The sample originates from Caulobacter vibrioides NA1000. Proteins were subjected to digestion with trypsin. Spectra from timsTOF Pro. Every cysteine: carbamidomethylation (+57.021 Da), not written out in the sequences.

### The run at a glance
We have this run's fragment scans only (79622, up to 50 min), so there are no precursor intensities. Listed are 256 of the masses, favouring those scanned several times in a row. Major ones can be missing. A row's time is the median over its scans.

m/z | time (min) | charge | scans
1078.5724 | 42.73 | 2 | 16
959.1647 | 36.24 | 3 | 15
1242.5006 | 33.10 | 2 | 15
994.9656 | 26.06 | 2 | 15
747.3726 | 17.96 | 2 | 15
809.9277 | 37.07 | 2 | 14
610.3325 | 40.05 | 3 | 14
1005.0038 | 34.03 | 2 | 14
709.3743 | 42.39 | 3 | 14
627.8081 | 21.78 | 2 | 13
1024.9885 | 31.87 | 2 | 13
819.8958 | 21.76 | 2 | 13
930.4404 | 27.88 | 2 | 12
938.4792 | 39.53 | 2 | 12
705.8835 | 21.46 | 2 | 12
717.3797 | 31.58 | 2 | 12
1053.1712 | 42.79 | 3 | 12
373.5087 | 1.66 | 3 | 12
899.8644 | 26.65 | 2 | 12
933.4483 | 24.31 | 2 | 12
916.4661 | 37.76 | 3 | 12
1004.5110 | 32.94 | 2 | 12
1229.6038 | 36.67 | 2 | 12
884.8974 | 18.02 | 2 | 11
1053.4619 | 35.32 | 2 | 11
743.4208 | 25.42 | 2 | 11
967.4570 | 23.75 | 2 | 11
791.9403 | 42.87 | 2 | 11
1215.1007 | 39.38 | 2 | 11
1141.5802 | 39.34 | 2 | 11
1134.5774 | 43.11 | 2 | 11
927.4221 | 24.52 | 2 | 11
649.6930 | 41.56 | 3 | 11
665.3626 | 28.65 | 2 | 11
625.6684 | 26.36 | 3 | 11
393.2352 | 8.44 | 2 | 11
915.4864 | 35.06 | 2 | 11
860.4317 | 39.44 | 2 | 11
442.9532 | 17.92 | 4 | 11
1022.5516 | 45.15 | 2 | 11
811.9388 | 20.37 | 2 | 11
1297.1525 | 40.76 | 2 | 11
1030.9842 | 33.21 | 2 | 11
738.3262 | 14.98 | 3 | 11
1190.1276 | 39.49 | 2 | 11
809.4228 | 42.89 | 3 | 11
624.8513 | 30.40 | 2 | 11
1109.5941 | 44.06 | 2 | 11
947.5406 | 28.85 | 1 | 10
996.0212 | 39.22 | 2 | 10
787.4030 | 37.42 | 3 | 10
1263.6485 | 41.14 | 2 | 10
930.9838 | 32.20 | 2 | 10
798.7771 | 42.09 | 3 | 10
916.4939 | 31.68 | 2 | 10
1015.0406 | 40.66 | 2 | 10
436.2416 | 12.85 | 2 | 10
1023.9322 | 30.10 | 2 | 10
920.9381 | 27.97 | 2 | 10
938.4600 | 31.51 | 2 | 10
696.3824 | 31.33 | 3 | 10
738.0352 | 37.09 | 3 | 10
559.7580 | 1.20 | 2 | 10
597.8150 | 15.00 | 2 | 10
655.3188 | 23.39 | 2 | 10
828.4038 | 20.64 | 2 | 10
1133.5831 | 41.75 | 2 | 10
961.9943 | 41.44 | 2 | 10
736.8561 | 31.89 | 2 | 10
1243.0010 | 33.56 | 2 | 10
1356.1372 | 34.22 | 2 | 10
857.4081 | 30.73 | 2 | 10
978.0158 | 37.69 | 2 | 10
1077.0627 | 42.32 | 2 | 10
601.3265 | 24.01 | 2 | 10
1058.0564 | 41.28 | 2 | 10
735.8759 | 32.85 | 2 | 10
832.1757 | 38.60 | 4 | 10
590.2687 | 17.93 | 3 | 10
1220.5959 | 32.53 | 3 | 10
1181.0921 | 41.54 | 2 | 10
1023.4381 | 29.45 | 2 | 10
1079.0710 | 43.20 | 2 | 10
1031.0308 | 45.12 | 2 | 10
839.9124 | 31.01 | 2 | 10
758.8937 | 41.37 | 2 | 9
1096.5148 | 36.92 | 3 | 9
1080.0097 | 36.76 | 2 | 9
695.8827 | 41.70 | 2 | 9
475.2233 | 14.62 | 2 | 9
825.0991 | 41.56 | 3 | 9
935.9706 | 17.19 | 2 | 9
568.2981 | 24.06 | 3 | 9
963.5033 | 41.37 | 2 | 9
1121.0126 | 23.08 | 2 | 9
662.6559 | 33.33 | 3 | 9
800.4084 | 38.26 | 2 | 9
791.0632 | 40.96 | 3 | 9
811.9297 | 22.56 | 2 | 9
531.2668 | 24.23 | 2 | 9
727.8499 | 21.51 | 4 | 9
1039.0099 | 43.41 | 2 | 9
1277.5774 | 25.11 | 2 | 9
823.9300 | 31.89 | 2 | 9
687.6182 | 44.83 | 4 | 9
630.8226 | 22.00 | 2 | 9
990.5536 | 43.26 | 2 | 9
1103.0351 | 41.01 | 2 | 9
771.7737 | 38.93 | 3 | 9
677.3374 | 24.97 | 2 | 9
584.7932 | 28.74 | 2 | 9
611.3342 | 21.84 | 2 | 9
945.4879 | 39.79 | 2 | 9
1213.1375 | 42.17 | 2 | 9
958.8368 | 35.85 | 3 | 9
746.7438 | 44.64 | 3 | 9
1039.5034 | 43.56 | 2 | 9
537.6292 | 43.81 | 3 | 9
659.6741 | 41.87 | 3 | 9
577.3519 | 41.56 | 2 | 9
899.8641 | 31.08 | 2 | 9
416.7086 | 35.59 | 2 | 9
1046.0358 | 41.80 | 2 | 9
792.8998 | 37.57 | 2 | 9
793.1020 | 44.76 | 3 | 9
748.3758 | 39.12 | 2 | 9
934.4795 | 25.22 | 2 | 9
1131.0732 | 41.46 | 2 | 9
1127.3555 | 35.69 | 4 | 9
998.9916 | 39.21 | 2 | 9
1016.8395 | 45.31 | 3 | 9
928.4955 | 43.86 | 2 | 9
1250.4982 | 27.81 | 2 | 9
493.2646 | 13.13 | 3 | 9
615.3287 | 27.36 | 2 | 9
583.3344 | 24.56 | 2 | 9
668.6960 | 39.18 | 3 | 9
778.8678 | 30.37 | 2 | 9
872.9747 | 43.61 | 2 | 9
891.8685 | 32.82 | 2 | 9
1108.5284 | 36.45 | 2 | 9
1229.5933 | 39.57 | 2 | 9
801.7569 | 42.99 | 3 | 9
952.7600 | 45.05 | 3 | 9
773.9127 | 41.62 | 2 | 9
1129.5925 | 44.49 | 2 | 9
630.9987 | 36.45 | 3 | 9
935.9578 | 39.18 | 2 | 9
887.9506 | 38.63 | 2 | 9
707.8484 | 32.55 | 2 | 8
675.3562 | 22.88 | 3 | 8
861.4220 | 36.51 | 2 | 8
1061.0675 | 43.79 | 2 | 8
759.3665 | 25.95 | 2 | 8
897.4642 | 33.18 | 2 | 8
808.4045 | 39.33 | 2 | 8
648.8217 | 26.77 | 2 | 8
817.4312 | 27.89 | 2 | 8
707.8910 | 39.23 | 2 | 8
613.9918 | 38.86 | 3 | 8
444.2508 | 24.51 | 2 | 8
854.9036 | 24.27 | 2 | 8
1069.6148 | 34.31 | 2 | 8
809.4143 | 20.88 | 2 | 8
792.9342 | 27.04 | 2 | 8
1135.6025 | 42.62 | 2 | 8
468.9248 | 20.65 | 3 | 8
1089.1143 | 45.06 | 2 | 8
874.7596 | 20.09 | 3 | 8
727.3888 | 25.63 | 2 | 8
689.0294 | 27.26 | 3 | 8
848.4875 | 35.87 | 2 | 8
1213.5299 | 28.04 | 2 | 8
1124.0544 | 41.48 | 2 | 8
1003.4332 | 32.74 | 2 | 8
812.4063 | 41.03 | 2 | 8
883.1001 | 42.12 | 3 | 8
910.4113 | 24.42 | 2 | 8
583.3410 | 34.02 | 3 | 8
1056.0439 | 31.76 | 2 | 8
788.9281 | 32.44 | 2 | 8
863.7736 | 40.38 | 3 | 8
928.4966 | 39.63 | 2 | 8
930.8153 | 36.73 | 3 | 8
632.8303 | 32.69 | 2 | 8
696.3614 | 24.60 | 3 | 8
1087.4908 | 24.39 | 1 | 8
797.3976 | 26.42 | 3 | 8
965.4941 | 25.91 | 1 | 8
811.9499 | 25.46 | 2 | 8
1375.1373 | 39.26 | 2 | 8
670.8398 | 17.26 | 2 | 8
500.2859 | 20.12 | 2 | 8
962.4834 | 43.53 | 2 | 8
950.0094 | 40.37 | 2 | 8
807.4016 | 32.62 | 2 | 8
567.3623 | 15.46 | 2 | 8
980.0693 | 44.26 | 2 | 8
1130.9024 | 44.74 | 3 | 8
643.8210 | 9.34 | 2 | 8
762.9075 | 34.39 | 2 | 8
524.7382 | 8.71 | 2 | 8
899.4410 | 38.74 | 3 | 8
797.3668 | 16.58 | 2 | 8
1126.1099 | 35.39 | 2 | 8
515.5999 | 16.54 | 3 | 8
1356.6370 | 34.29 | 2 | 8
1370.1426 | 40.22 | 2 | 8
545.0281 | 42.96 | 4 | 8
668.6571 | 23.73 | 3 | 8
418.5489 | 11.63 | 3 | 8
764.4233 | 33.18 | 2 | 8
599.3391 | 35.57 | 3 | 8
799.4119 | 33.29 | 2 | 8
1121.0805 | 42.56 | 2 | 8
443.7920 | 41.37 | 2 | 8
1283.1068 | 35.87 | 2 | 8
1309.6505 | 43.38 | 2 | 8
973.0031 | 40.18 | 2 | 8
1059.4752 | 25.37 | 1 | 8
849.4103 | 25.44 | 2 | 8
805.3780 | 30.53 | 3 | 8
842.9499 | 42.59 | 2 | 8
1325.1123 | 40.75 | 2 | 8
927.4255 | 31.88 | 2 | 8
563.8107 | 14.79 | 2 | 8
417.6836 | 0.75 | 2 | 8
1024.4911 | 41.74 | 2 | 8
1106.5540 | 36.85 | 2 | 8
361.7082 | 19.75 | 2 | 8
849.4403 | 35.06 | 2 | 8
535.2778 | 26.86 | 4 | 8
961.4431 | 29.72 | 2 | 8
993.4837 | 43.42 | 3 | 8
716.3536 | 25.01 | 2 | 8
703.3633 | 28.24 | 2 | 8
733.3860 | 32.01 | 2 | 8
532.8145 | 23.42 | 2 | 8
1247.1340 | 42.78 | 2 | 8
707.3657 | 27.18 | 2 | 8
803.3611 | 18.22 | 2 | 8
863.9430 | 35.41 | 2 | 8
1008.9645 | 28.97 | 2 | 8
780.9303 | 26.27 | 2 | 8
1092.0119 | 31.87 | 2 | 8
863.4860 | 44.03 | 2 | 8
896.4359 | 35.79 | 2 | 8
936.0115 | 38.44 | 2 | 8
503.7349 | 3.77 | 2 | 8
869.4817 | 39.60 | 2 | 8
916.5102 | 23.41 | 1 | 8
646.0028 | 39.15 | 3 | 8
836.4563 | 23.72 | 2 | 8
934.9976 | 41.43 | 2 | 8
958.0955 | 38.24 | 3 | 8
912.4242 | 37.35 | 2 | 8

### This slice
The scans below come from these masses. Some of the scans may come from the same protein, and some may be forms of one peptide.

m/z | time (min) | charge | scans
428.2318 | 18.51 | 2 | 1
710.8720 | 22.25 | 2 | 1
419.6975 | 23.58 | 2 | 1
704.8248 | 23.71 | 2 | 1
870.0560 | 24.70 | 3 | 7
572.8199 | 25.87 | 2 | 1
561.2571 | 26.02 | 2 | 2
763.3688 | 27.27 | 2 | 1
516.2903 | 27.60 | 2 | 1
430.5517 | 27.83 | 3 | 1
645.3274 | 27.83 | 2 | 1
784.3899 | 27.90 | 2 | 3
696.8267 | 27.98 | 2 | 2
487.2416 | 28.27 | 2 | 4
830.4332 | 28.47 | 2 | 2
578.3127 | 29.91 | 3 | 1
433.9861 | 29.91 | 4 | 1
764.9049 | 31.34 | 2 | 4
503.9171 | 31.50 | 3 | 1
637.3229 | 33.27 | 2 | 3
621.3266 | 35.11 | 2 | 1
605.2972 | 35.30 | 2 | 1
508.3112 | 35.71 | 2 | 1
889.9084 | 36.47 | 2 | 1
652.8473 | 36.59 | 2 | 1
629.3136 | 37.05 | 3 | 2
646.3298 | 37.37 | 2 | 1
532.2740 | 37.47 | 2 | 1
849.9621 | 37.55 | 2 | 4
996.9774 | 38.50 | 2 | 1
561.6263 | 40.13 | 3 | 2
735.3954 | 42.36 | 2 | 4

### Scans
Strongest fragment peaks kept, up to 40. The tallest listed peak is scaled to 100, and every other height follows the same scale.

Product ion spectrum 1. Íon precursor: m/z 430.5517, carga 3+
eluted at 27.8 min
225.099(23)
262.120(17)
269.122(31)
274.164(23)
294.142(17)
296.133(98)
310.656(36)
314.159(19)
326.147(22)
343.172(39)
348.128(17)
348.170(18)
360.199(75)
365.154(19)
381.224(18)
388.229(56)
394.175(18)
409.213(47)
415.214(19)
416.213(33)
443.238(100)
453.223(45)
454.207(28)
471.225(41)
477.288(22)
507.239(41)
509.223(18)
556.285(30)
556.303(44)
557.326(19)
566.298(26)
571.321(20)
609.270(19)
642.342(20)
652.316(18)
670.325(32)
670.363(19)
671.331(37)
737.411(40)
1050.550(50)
Best hit: ASHLFNLM[Oxidation]NAR [99%]
Fragment annotation:
mz,ion
360.199,y3
507.239,y4
566.298,y9^2+
296.133,b3
409.213,b4
556.285,b5
670.325,b6
343.172,y3-NH3
670.363,y6-CH4SO
652.316,b6-H2O
381.224,a4

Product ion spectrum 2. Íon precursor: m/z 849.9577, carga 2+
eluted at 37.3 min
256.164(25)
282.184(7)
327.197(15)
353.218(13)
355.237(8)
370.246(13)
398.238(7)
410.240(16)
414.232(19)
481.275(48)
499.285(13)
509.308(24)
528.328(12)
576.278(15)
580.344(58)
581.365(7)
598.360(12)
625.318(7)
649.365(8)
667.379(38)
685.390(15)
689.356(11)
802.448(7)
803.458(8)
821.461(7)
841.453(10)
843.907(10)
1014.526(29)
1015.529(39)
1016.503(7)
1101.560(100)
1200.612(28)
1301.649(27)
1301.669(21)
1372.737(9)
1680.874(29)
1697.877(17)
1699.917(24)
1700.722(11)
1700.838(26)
Best hit: AALAATVSPDLITANDR [99%]
Fragment annotation:
mz,ion
576.278,y5
689.356,y6
802.448,y7
1014.526,y9
1101.560,y10
1200.612,y11
1301.669,y12
256.164,b3
327.197,b4
398.238,b5
499.285,b6
598.360,b7
685.390,b8
481.275,b6-H2O
580.344,b7-H2O
667.379,b8-H2O
370.246,a5
841.453,precursor-NH3^2+

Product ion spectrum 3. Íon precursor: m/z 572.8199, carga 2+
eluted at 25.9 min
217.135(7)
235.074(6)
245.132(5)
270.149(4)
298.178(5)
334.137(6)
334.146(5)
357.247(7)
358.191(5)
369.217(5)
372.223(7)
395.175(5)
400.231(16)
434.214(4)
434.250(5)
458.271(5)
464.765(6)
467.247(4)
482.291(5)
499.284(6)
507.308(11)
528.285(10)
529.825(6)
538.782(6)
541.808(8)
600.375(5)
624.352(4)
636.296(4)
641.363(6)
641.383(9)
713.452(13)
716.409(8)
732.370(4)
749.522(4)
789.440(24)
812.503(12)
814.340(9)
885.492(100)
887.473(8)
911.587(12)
Best hit: MKPFLQPGAR [99%]
Fragment annotation:
mz,ion
400.231,y4
528.285,y5
641.383,y6
885.492,y8
507.308,y9^2+
624.352,y6-NH3

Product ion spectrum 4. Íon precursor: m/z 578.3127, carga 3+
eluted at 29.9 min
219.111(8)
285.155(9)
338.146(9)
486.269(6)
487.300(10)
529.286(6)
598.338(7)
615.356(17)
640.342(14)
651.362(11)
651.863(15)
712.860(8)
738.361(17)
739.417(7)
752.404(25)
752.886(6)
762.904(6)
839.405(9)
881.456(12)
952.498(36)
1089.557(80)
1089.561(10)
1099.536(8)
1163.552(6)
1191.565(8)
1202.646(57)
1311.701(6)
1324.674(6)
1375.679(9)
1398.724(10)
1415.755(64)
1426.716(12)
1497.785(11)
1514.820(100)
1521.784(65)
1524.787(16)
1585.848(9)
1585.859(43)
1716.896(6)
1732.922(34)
Best hit: FAVNVLHAEHQQLAR [99%]
Fragment annotation:
mz,ion
487.300,y4
615.356,y5
881.456,y7
952.498,y8
1089.557,y9
1202.646,y10
651.362,y11^2+
1415.755,y12
1514.820,y13
1585.859,y14
219.111,b2
598.338,y5-NH3
1398.724,y12-NH3
1497.785,y13-NH3
1732.922,precursor
285.155,internal AVN
338.146,internal HAE
651.863,y11^2+ isotope

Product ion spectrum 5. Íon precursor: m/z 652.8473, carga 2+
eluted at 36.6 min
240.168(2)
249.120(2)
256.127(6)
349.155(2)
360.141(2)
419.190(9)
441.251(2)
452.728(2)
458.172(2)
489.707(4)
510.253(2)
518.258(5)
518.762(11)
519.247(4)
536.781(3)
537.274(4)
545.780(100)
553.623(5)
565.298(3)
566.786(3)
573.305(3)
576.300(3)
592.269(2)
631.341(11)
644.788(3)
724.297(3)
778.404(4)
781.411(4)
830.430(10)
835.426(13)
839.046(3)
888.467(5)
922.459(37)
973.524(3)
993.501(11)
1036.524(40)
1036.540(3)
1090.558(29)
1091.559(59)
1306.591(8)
Best hit: TIPASGFLVEDR [99%]
Fragment annotation:
mz,ion
419.190,y3
518.258,y4
631.341,y5
778.404,y6
835.426,y7
922.459,y8
993.501,y9
1090.558,y10
545.780,y10^2+
452.728,y8-H2O^2+
536.781,y10-H2O^2+
537.274,y10-NH3^2+
256.127,internal PAS
573.305,internal PASGFL

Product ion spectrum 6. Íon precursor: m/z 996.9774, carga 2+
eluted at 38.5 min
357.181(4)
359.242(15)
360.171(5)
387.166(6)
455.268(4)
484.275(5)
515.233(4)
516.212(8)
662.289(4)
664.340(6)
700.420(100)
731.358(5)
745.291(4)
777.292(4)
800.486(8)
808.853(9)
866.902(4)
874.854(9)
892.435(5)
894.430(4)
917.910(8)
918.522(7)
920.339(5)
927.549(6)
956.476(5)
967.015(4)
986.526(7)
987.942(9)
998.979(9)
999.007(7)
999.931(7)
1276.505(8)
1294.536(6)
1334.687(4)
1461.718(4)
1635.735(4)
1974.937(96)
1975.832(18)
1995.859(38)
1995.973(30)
Best hit: QQFEQM[Oxidation]EEQVPLMLAR [60%]
Fragment annotation:
mz,ion
359.242,y3
700.420,y6
927.549,y8
387.166,b3-NH3
515.233,b4-H2O
516.212,b4-NH3
920.339,b7-NH3
1276.505,b10-NH3
455.268,internal PLML

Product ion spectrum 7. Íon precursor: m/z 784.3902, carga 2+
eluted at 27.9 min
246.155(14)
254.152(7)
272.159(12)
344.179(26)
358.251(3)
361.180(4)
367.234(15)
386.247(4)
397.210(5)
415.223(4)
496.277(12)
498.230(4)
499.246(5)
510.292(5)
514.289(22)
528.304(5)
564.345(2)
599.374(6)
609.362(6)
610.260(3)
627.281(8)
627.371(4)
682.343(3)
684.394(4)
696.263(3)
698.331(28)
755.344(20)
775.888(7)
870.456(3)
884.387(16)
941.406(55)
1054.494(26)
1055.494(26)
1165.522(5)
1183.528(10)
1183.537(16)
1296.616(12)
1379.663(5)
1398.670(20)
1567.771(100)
Best hit: AVTIELGEGAEHDAR [99%]
Fragment annotation:
mz,ion
246.155,y2
361.180,y3
627.281,y5
698.331,y6
755.344,y7
884.387,y8
941.406,y9
1054.494,y10
1183.537,y11
1296.616,y12
272.159,b3
514.289,b5
627.371,b6
684.394,b7
870.456,b9
610.260,y5-NH3
1165.522,y11-H2O
1379.663,y13-H2O
254.152,b3-H2O
367.234,b4-H2O
496.277,b5-H2O
609.362,b6-H2O
599.374,a6
1567.771,precursor
1055.494,y10 isotope

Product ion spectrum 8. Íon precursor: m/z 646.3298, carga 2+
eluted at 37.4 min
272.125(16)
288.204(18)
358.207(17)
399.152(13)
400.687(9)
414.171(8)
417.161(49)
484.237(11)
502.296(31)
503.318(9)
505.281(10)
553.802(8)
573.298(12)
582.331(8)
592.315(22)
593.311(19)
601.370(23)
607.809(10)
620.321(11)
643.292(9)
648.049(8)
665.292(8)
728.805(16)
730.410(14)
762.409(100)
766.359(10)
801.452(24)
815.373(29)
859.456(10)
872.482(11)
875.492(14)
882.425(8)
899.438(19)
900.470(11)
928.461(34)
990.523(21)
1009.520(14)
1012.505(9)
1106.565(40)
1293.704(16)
Best hit: SVDDIGISFPGGK [99%]
Fragment annotation:
mz,ion
358.207,y4
505.281,y5
592.315,y6
762.409,y8
875.492,y9
990.523,y10
417.161,b4
399.152,b4-H2O

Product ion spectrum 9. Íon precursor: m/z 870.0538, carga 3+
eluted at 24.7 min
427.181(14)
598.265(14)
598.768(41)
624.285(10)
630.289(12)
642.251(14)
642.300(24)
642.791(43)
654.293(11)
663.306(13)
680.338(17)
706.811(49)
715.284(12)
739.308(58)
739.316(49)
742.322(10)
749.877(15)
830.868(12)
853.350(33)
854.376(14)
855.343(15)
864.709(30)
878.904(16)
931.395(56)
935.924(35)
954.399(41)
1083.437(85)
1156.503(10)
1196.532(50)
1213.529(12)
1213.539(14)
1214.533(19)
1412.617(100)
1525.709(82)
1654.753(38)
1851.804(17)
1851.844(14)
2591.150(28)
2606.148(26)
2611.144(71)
Best hit: no peptide assigned
Some peaks fit a peptide that may have been co-isolated: EDTCARPTPGAGAQIETNPGNCYK (3+, m/z 869.72): b8 931.395, b11 1156.503, b12 1213.529, b14 1412.617, b15 1525.709, b16 1654.753

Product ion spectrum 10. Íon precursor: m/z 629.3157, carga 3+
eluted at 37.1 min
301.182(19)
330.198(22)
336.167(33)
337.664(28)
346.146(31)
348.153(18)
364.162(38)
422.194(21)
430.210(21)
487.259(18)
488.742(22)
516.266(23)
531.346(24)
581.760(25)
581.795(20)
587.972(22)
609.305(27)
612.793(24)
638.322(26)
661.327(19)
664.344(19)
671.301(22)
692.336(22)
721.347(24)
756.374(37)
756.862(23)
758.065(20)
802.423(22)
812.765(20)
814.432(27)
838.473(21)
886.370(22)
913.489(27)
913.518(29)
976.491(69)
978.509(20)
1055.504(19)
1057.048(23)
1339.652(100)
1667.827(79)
Best hit: AFGVTAPEHPEIM[Oxidation]AMLR [60%] / AFGVTAPEHPEIMAM[Oxidation]LR [25%]
Too few site-determining ions to place the modification firmly.
Fragment annotation (top candidate):
mz,ion
976.491,y8
1339.652,y11
756.374,y13^2+
1667.827,y15
612.793,y10-H2O^2+
661.327,y11-H2O^2+
364.162,internal PEH

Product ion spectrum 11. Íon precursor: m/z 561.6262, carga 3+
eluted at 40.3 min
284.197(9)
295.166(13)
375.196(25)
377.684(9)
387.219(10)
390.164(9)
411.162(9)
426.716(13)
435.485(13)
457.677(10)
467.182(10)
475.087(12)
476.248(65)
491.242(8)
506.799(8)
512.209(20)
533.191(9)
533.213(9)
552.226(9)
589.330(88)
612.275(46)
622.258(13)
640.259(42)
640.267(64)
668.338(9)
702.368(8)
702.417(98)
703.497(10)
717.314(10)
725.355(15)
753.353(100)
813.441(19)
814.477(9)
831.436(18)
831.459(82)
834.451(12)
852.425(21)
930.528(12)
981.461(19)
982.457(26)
Best hit: SHGETGAIVELLTEAR [99%]
Fragment annotation:
mz,ion
375.196,y3
476.248,y4
589.330,y5
295.166,y5^2+
702.417,y6
831.459,y7
930.528,y8
411.162,b4
512.209,b5
640.267,b7
753.353,b8
852.425,b9
426.716,b9^2+
981.461,b10
491.242,b10^2+
813.441,y7-H2O
622.258,b7-H2O
612.275,a7
725.355,a8
284.197,internal AIV

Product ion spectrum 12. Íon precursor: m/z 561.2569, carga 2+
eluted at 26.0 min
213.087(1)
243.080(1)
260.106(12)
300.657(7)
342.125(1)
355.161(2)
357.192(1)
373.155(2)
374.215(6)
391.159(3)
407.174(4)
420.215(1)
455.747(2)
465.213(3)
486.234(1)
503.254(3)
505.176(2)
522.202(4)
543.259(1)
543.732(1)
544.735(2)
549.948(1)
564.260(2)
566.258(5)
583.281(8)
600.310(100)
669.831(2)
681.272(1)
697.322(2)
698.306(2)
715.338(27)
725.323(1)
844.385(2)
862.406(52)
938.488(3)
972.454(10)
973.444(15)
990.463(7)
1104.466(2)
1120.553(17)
Best hit: MQFDPEQAR [99%]
Fragment annotation:
mz,ion
374.215,y3
503.254,y4
600.310,y5
300.657,y5^2+
715.338,y6
862.406,y7
990.463,y8
260.106,b2
407.174,b3
522.202,b4
357.192,y3-NH3
486.234,y4-NH3
583.281,y5-NH3
697.322,y6-H2O
698.306,y6-NH3
972.454,y8-H2O
973.444,y8-NH3
243.080,b2-NH3
505.176,b4-NH3
213.087,internal DP
355.161,internal PEQ
391.159,internal QFD

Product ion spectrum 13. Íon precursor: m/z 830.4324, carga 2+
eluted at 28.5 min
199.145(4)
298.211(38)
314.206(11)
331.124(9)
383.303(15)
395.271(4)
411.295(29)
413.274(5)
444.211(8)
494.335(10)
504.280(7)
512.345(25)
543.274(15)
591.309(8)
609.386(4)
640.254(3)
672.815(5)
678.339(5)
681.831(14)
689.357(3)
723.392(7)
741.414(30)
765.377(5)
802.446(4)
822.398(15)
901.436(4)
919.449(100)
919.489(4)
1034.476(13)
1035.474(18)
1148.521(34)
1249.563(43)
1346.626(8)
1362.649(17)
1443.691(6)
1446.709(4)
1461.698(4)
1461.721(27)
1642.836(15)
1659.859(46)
Best hit: VVVITNDPGSSSSIER [99%]
Fragment annotation:
mz,ion
504.280,y4
591.309,y5
678.339,y6
765.377,y7
822.398,y8
919.449,y9
1034.476,y10
1148.521,y11
1249.563,y12
1362.649,y13
681.831,y13^2+
1461.721,y14
199.145,b2
298.211,b3
411.295,b4
512.345,b5
741.414,b7
901.436,y9-H2O
672.815,y13-H2O^2+
1443.691,y14-H2O
494.335,b5-H2O
383.303,a4
1659.859,precursor
314.206,internal VIT
331.124,internal TND
413.274,internal VVIT
444.211,internal ITND

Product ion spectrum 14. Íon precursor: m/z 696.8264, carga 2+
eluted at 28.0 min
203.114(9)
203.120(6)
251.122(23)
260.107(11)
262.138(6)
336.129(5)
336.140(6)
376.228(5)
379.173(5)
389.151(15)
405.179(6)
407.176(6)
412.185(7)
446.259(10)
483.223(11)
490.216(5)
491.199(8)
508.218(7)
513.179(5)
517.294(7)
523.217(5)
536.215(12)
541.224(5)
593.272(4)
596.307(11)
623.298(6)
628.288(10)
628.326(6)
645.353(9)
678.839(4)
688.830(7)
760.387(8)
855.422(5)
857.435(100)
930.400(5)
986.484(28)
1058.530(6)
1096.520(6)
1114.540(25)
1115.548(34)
Best hit: FMGAEPDQAAIDK [99%]
Fragment annotation:
mz,ion
262.138,y2
446.259,y4
517.294,y5
645.353,y6
760.387,y7
857.435,y8
986.484,y9
1114.540,y11
623.298,y12^2+
336.140,b3
407.176,b4
536.215,b5
628.326,y6-NH3
1096.520,y11-H2O
251.122,a2
260.107,internal MGA
389.151,internal MGAE
412.185,internal PDQA
483.223,internal PDQAA
596.307,internal PDQAAI

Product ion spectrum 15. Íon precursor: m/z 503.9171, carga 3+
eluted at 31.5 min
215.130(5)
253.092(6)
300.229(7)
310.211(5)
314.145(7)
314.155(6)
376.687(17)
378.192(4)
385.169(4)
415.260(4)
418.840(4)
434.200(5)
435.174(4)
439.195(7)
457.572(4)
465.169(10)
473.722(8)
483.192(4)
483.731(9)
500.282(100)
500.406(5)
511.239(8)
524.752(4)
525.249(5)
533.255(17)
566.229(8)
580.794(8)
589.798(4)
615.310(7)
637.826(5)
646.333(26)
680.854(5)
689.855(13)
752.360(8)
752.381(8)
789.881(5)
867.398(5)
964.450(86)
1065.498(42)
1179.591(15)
Best hit: MSLLTPDHDPVER [99%]
Fragment annotation:
mz,ion
500.282,y4
615.310,y5
752.360,y6
376.687,y6^2+
867.398,y7
434.200,y7^2+
964.450,y8
1065.498,y9
533.255,y9^2+
589.798,y10^2+
646.333,y11^2+
689.855,y12^2+
473.722,y8-H2O^2+
580.794,y10-H2O^2+
637.826,y11-NH3^2+
680.854,y12-H2O^2+
314.155,b3-H2O
253.092,internal DH

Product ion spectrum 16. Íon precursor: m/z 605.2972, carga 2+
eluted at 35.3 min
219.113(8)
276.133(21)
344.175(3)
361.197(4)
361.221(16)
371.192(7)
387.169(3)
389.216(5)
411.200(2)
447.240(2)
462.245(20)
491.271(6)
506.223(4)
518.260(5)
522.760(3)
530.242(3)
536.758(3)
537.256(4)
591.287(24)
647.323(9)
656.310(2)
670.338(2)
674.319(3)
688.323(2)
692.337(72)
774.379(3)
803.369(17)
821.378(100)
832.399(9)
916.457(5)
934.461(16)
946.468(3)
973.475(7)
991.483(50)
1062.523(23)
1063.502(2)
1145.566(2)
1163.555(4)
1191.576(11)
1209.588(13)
Best hit: FAGLETETWR [99%]
Fragment annotation:
mz,ion
361.197,y2
462.245,y3
591.287,y4
692.337,y5
821.378,y6
934.461,y7
991.483,y8
1062.523,y9
219.113,b2
276.133,b3
389.216,b4
518.260,b5
344.175,y2-NH3
674.319,y5-H2O
803.369,y6-H2O
916.457,y7-H2O
973.475,y8-H2O
522.760,y9-H2O^2+
361.221,a4
1209.588,precursor
371.192,internal AGLE

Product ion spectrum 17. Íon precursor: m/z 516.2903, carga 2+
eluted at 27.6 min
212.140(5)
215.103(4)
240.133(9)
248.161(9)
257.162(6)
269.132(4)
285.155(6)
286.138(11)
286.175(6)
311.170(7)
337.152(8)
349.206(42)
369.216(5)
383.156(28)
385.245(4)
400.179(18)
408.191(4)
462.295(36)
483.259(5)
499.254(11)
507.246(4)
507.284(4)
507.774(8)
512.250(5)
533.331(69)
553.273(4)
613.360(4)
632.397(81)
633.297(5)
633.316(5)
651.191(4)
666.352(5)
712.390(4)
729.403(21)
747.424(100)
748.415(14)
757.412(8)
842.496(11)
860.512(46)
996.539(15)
Best hit: GNIDVAITTK [99%]
Fragment annotation:
mz,ion
248.161,y2
349.206,y3
462.295,y4
533.331,y5
632.397,y6
747.424,y7
860.512,y8
285.155,b3
400.179,b4
499.254,b5
729.403,y7-H2O
842.496,y8-H2O
383.156,b4-NH3
553.273,b6-NH3
666.352,b7-NH3
257.162,a3
507.284,precursor-H2O^2+
507.774,precursor-NH3^2+
215.103,internal DV
286.138,internal DVA
286.175,internal AIT
385.245,internal VAIT

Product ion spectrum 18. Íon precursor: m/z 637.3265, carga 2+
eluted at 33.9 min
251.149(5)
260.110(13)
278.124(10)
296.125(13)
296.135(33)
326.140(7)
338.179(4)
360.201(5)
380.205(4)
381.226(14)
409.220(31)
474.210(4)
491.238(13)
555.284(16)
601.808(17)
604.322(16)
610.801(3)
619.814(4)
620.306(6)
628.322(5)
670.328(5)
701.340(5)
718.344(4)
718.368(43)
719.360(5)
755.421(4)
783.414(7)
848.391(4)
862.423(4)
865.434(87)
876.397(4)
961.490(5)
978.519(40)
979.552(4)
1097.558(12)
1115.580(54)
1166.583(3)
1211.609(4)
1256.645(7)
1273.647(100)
Relative to scan 1, this peptide measures about 15.99 Da lighter. Shared peaks include scan 1's b3, b4, b6 and y3. Moved by the same mass: scan 1's y4 to 491.238.
Best hit: ASHLFNLMNAR [99%]
Fragment annotation:
mz,ion
360.201,y3
491.238,y4
604.322,y5
718.368,y6
865.434,y7
978.519,y8
1115.580,y9
601.808,y10^2+
296.135,b3
409.220,b4
670.328,b6
783.414,b7
474.210,y4-NH3
701.340,y6-NH3
961.490,y8-NH3
278.124,b3-H2O
381.226,a4
755.421,a7
628.322,precursor-H2O^2+
1273.647,precursor
251.149,internal HL
338.179,internal SHL

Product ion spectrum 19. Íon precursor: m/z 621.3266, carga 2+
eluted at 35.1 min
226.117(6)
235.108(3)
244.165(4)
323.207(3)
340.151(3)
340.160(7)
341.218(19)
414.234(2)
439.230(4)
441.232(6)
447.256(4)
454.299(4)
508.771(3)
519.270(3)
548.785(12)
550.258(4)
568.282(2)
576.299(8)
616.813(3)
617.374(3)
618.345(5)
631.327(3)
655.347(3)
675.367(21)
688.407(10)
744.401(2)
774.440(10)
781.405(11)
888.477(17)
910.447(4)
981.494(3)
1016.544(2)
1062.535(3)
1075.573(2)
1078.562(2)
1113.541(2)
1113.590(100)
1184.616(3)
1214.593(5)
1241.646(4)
Best hit: no reliable match

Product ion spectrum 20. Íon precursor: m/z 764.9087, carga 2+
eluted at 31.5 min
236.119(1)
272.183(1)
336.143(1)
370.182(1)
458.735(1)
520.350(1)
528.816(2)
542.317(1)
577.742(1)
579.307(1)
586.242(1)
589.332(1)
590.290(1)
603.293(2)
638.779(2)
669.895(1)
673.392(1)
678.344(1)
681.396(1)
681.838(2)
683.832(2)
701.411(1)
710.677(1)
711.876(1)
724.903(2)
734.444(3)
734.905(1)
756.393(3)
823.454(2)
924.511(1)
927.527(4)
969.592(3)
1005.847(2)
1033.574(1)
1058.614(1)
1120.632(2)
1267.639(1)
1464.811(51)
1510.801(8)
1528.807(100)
Best hit: EVAM[Oxidation]RPGVGAAWLR [60%]
Fragment annotation:
mz,ion
603.293,b5
370.182,b7-H2O^2+
756.393,precursor-NH3^2+
1528.807,precursor

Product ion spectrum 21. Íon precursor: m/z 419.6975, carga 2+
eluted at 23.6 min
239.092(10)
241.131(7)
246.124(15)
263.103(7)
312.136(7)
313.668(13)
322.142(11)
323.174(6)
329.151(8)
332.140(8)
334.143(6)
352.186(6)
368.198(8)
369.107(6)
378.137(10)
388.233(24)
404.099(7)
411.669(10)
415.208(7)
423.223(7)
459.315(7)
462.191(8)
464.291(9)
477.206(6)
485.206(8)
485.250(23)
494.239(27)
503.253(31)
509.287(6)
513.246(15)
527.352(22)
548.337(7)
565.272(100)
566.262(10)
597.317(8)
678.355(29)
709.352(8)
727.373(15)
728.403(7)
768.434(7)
Best hit: CIAFDGR [95%]
Fragment annotation:
mz,ion
494.239,y4
565.272,y5
678.355,y6
329.151,y3-H2O
477.206,y4-NH3
246.124,a2

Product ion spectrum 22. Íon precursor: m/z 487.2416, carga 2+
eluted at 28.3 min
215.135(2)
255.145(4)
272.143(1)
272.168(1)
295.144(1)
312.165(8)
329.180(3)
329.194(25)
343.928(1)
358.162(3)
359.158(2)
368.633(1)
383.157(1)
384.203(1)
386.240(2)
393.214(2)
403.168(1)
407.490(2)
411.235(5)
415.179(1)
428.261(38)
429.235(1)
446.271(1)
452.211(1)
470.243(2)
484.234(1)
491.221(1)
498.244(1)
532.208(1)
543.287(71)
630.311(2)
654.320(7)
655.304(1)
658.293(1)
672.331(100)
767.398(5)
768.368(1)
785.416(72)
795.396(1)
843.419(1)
Best hit: GMLEDVGPR [99%]
Fragment annotation:
mz,ion
272.168,y2
329.194,y3
428.261,y4
543.287,y5
672.331,y6
785.416,y7
393.214,y7^2+
255.145,y2-NH3
312.165,y3-NH3
411.235,y4-NH3
654.320,y6-H2O
655.304,y6-NH3
767.398,y7-H2O
384.203,y7-H2O^2+
358.162,internal LED

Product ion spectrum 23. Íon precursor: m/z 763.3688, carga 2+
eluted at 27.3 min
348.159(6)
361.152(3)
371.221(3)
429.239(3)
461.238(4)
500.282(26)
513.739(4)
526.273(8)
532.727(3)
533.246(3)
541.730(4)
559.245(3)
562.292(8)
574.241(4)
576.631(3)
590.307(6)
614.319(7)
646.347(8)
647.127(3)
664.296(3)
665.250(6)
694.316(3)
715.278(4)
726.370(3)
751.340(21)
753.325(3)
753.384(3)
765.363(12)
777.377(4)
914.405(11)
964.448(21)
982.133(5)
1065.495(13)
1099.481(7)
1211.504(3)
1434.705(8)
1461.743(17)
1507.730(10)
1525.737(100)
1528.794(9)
Compared with scan 15, this peptide measures about 15.99 Da heavier. The peaks in common include scan 15's y4, y8, y9, y9^2+ and y11^2+.
Best hit: M[Oxidation]SLLTPDHDPVER [90%]
Fragment annotation:
mz,ion
500.282,y4
964.448,y8
1065.495,y9
533.246,y9^2+
646.347,y11^2+
348.159,b3
461.238,b4
562.292,b5
513.739,b9^2+
1525.737,precursor

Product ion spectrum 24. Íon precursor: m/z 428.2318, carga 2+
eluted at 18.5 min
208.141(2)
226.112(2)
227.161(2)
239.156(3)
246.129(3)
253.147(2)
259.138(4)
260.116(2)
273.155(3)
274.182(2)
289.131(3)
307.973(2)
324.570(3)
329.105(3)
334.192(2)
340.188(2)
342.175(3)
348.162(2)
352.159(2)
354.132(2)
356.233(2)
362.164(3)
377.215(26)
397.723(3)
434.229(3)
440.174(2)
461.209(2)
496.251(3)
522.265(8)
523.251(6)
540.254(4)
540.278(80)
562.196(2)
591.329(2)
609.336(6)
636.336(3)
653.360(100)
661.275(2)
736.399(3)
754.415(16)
Best hit: TTLYTTR [99%]
Fragment annotation:
mz,ion
377.215,y3
540.278,y4
653.360,y5
754.415,y6
259.138,y2-NH3
522.265,y4-H2O
523.251,y4-NH3
636.336,y5-NH3
736.399,y6-H2O

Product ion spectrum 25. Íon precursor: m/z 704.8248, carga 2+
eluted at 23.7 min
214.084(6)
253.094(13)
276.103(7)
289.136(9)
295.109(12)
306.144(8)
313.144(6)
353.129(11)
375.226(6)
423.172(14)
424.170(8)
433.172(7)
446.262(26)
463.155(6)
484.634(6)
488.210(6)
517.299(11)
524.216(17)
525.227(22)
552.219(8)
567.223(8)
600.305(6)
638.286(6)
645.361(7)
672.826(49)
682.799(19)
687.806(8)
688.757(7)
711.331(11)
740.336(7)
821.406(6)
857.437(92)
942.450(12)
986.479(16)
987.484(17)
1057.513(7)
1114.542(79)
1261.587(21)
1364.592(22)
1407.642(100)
Relative to scan 14, the neutral mass is about 16.00 Da heavier. Recurring here: that scan's y4, y5, y6, y8, y9 and y11. Moved by the same mass: scan 14's b4 to 423.172, b5 to 552.219.
Best hit: FM[Oxidation]GAEPDQAAIDK [99%]
Fragment annotation:
mz,ion
375.226,y3
446.262,y4
517.299,y5
645.361,y6
857.437,y8
986.479,y9
1057.513,y10
1114.542,y11
1261.587,y12
295.109,b2
423.172,b4
552.219,b5
524.216,a5
672.826,precursor-CH4SO^2+
276.103,internal M[Oxidation]GA
987.484,y9 isotope

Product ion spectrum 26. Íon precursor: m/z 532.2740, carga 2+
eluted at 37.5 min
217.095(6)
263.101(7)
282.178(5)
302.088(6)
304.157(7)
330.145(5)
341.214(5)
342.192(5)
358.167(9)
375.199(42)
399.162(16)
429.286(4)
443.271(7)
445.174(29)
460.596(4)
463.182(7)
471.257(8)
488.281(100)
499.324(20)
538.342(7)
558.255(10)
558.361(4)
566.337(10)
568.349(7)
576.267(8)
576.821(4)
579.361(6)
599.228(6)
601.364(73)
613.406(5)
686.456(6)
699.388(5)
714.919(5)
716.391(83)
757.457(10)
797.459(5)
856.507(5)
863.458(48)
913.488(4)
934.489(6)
Best hit: EAFDLLAER [99%]
Fragment annotation:
mz,ion
304.157,y2
375.199,y3
488.281,y4
601.364,y5
716.391,y6
863.458,y7
934.489,y8
463.182,b4
576.267,b5
358.167,y3-NH3
471.257,y4-NH3
330.145,b3-H2O
445.174,b4-H2O
558.255,b5-H2O
263.101,internal FD

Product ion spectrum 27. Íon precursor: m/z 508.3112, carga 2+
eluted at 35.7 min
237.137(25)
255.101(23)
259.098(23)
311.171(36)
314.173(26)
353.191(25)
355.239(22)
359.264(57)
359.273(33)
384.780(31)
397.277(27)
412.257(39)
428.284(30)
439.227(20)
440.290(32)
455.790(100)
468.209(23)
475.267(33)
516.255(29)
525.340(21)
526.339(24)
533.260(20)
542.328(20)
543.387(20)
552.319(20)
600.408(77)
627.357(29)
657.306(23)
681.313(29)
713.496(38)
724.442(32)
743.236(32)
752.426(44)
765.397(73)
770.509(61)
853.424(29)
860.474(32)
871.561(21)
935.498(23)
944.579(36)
Best hit: SGTGLGLAIVK [99%]
Fragment annotation:
mz,ion
359.264,y3
543.387,y5
600.408,y6
713.496,y7
770.509,y8
871.561,y9
455.790,y10-H2O^2+
752.426,b9-H2O

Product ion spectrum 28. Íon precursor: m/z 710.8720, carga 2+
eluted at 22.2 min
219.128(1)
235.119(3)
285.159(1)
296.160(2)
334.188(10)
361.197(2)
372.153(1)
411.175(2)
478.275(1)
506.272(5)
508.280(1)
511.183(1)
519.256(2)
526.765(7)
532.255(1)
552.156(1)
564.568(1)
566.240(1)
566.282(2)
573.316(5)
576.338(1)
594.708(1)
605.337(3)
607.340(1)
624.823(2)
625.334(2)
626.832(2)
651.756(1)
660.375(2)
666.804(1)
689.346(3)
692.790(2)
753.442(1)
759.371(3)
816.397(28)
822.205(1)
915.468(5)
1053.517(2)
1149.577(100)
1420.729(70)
Best hit: TAVPHVGADNVAGGR [99%]
Fragment annotation:
mz,ion
573.316,y6
759.371,y8
816.397,y9
915.468,y10
526.765,y11^2+
1149.577,y12
624.823,y13^2+
506.272,b5
605.337,b6
566.282,y12-H2O^2+
478.275,a5
1420.729,precursor
235.119,internal PH
334.188,internal VPH

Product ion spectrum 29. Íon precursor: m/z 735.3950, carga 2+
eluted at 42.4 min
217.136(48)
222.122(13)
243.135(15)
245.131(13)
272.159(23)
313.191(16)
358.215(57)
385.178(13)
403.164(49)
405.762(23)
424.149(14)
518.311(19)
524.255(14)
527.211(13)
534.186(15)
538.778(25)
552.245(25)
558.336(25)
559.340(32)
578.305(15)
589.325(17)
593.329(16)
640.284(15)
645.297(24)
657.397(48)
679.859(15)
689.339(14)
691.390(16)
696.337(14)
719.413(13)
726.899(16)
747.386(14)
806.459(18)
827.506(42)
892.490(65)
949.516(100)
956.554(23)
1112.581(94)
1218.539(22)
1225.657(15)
Best hit: MLIYGSSLSPFVR [90%]
Fragment annotation:
mz,ion
518.311,y4
892.490,y8
949.516,y9
1112.581,y10
1225.657,y11
245.131,b2
358.215,b3
578.305,b5
217.136,a2

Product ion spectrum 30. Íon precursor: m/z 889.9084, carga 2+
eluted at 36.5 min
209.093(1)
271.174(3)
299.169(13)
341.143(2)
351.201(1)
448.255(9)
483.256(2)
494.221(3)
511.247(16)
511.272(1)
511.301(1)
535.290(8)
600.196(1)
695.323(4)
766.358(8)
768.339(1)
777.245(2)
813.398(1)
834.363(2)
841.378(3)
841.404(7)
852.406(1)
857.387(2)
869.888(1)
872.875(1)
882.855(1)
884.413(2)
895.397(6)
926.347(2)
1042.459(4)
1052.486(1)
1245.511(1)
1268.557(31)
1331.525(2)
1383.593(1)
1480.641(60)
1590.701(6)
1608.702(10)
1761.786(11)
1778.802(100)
Best hit: LGQPDPEFEACSPFGK [99%]
Fragment annotation:
mz,ion
351.201,y3
448.255,y4
535.290,y5
695.323,y6
766.358,y7
895.397,y8
1042.459,y9
1268.557,y11
1383.593,y12
1480.641,y13
1608.702,y14
299.169,b3
511.247,b5
884.413,b8
1590.701,y14-H2O
494.221,b5-NH3
271.174,a3
483.256,a5
1778.802,precursor
341.143,internal QPD

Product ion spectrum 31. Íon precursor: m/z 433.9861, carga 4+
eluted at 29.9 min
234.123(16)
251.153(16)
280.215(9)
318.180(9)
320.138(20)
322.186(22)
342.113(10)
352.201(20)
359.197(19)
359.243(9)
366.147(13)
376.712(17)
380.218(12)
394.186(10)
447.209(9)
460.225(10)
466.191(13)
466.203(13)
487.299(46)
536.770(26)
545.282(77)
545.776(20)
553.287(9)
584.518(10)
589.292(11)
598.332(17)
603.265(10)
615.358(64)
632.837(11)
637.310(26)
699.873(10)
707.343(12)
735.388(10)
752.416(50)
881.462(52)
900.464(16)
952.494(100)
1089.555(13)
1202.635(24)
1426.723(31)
Same neutral mass as scan 4, in a different charge state and at about the same time. Recurring here: scan 4's y4, y5, y7, y8, y9 and y10.
Best hit: FAVNVLHAEHQQLAR [99%]
Fragment annotation:
mz,ion
359.243,y3
487.299,y4
615.358,y5
752.416,y6
376.712,y6^2+
881.462,y7
952.494,y8
1089.555,y9
545.282,y9^2+
1202.635,y10
318.180,b3
598.332,y5-NH3
735.388,y6-NH3
536.770,y9-NH3^2+
699.873,y12-NH3^2+
251.153,internal LH
322.186,internal LHA
394.186,internal HQQ
466.203,internal AEHQ

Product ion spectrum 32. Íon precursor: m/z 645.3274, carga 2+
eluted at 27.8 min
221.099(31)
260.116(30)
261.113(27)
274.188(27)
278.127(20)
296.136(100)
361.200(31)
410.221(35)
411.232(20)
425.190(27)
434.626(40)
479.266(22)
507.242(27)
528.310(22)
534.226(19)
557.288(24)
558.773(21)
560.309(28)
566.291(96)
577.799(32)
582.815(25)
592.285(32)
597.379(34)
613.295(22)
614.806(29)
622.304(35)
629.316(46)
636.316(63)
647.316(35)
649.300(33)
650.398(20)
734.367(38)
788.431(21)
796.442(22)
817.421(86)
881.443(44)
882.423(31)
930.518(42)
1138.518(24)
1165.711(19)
Same neutral mass as scan 1, at another charge and at about the same time. Recurring here: that scan's b3, y4 and y9^2+.
Best hit: ASHLFNLM[Oxidation]NAR [99%]
Fragment annotation:
mz,ion
507.242,y4
734.367,y6
881.443,y7
566.291,y9^2+
296.136,b3
930.518,y8-CH4SO
278.127,b3-H2O
636.316,precursor-H2O^2+

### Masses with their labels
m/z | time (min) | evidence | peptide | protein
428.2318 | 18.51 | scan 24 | TTLYTTR | Organic hydroperoxide resistance protein (A0A0H3C6V9)
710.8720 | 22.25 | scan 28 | TAVPHVGADNVAGGR | ibpA
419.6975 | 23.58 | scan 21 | CIAFDGR | Quinone oxidoreductase (A0A0H3C6C3)
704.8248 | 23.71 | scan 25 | FM[Oxidation]GAEPDQAAIDK | Glutathione S-transferase (A0A0H3C9Q2)
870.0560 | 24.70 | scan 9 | not assigned | -
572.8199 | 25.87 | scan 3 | MKPFLQPGAR | recO
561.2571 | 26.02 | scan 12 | MQFDPEQAR | Uncharacterized protein (A0A0H3C6N9)
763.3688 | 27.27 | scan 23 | M[Oxidation]SLLTPDHDPVER | phoR
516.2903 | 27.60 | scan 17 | GNIDVAITTK | Organic hydroperoxide resistance protein (A0A0H3C6V9)
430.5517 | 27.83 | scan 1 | ASHLFNLM[Oxidation]NAR | glyQ
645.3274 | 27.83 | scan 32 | ASHLFNLM[Oxidation]NAR | glyQ
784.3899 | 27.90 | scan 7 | AVTIELGEGAEHDAR | FMN reductase (A0A0H3CAG3)
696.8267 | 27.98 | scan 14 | FMGAEPDQAAIDK | Glutathione S-transferase (A0A0H3C9Q2)
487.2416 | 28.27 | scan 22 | GMLEDVGPR | Competence/damage-inducible protein CinA (A0A0H3CBF9)
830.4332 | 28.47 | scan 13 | VVVITNDPGSSSSIER | ibpA
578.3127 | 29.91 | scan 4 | FAVNVLHAEHQQLAR | FMN reductase (A0A0H3CAG3)
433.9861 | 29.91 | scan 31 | FAVNVLHAEHQQLAR | FMN reductase (A0A0H3CAG3)
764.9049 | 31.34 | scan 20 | EVAM[Oxidation]RPGVGAAWLR (uncertain) | O-antigen polymerase (A0A0H3C5B6), if the peptide is right
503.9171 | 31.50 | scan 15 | MSLLTPDHDPVER | phoR
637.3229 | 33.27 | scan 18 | ASHLFNLMNAR | glyQ
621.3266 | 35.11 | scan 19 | not assigned | -
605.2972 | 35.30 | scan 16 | FAGLETETWR | FMN reductase (A0A0H3CAG3)
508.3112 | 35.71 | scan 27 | SGTGLGLAIVK | phoR
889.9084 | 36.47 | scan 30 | LGQPDPEFEACSPFGK | Glutathione S-transferase (A0A0H3C9Q2)
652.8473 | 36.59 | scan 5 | TIPASGFLVEDR | Glutathione S-transferase (A0A0H3C9Q2)
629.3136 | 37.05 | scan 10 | AFGVTAPEHPEIM[Oxidation]AMLR (site uncertain) | Competence/damage-inducible protein CinA (A0A0H3CBF9)
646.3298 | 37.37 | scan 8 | SVDDIGISFPGGK | ABC transporter substrate-binding protein (A0A0H3C925)
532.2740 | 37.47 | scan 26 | EAFDLLAER | Quinone oxidoreductase (A0A0H3C6C3)
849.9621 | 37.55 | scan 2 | AALAATVSPDLITANDR | ABC transporter substrate-binding protein (A0A0H3C925)
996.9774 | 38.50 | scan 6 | QQFEQM[Oxidation]EEQVPLMLAR (uncertain) | glyQ, if the peptide is right
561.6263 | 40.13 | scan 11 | SHGETGAIVELLTEAR | recO
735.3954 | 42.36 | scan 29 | MLIYGSSLSPFVR | Glutathione S-transferase (A0A0H3C9Q2)

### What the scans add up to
- Scans 2 and 8: 2 peptides of ABC transporter substrate-binding protein (CCNA_01909, A0A0H3C925). These scans cover residues 299-315 and 332-344 of its 369 residues.
- Scans 3 and 11: 2 peptides of DNA repair protein RecO (recO, B8GVD0). These scans cover residues 14-29 and 44-53 of its 243 residues.
- Scans 4, 7, 16 and 31: 3 peptides of FMN reductase (CCNA_02358, A0A0H3CAG3). These scans cover residues 4-18, 81-95 and 105-114 of its 174 residues.
- Scans 5, 14, 25, 29 and 30: 4 peptides of Glutathione S-transferase (CCNA_02167, A0A0H3C9Q2). These scans cover residues 1-13, 33-48, 117-129 and 145-156 of its 210 residues.
- Scans 10 and 22: 2 peptides of Competence/damage-inducible protein CinA (CCNA_02756, A0A0H3CBF9). These scans cover residues 88-104 and 154-162 of its 252 residues.
- Scans 13 and 28: 2 peptides of Inositol ABC transporter, periplasmic inositol-binding protein IbpA (ibpA, A0A0H3C834). These scans cover residues 133-147 and 163-178 of its 326 residues.
- Scans 15, 23 and 27: 2 peptides of histidine kinase (phoR, A0A0H3C6G0). These scans cover residues 365-377 and 414-424 of its 471 residues.
- Scans 17 and 24: 2 peptides of Organic hydroperoxide resistance protein (CCNA_00963, A0A0H3C6V9). These scans cover residues 2-8 and 127-136 of its 138 residues.
- Scans 21 and 26: 2 peptides of Quinone oxidoreductase (CCNA_00809, A0A0H3C6C3). These scans cover residues 234-240 and 313-321 of its 331 residues.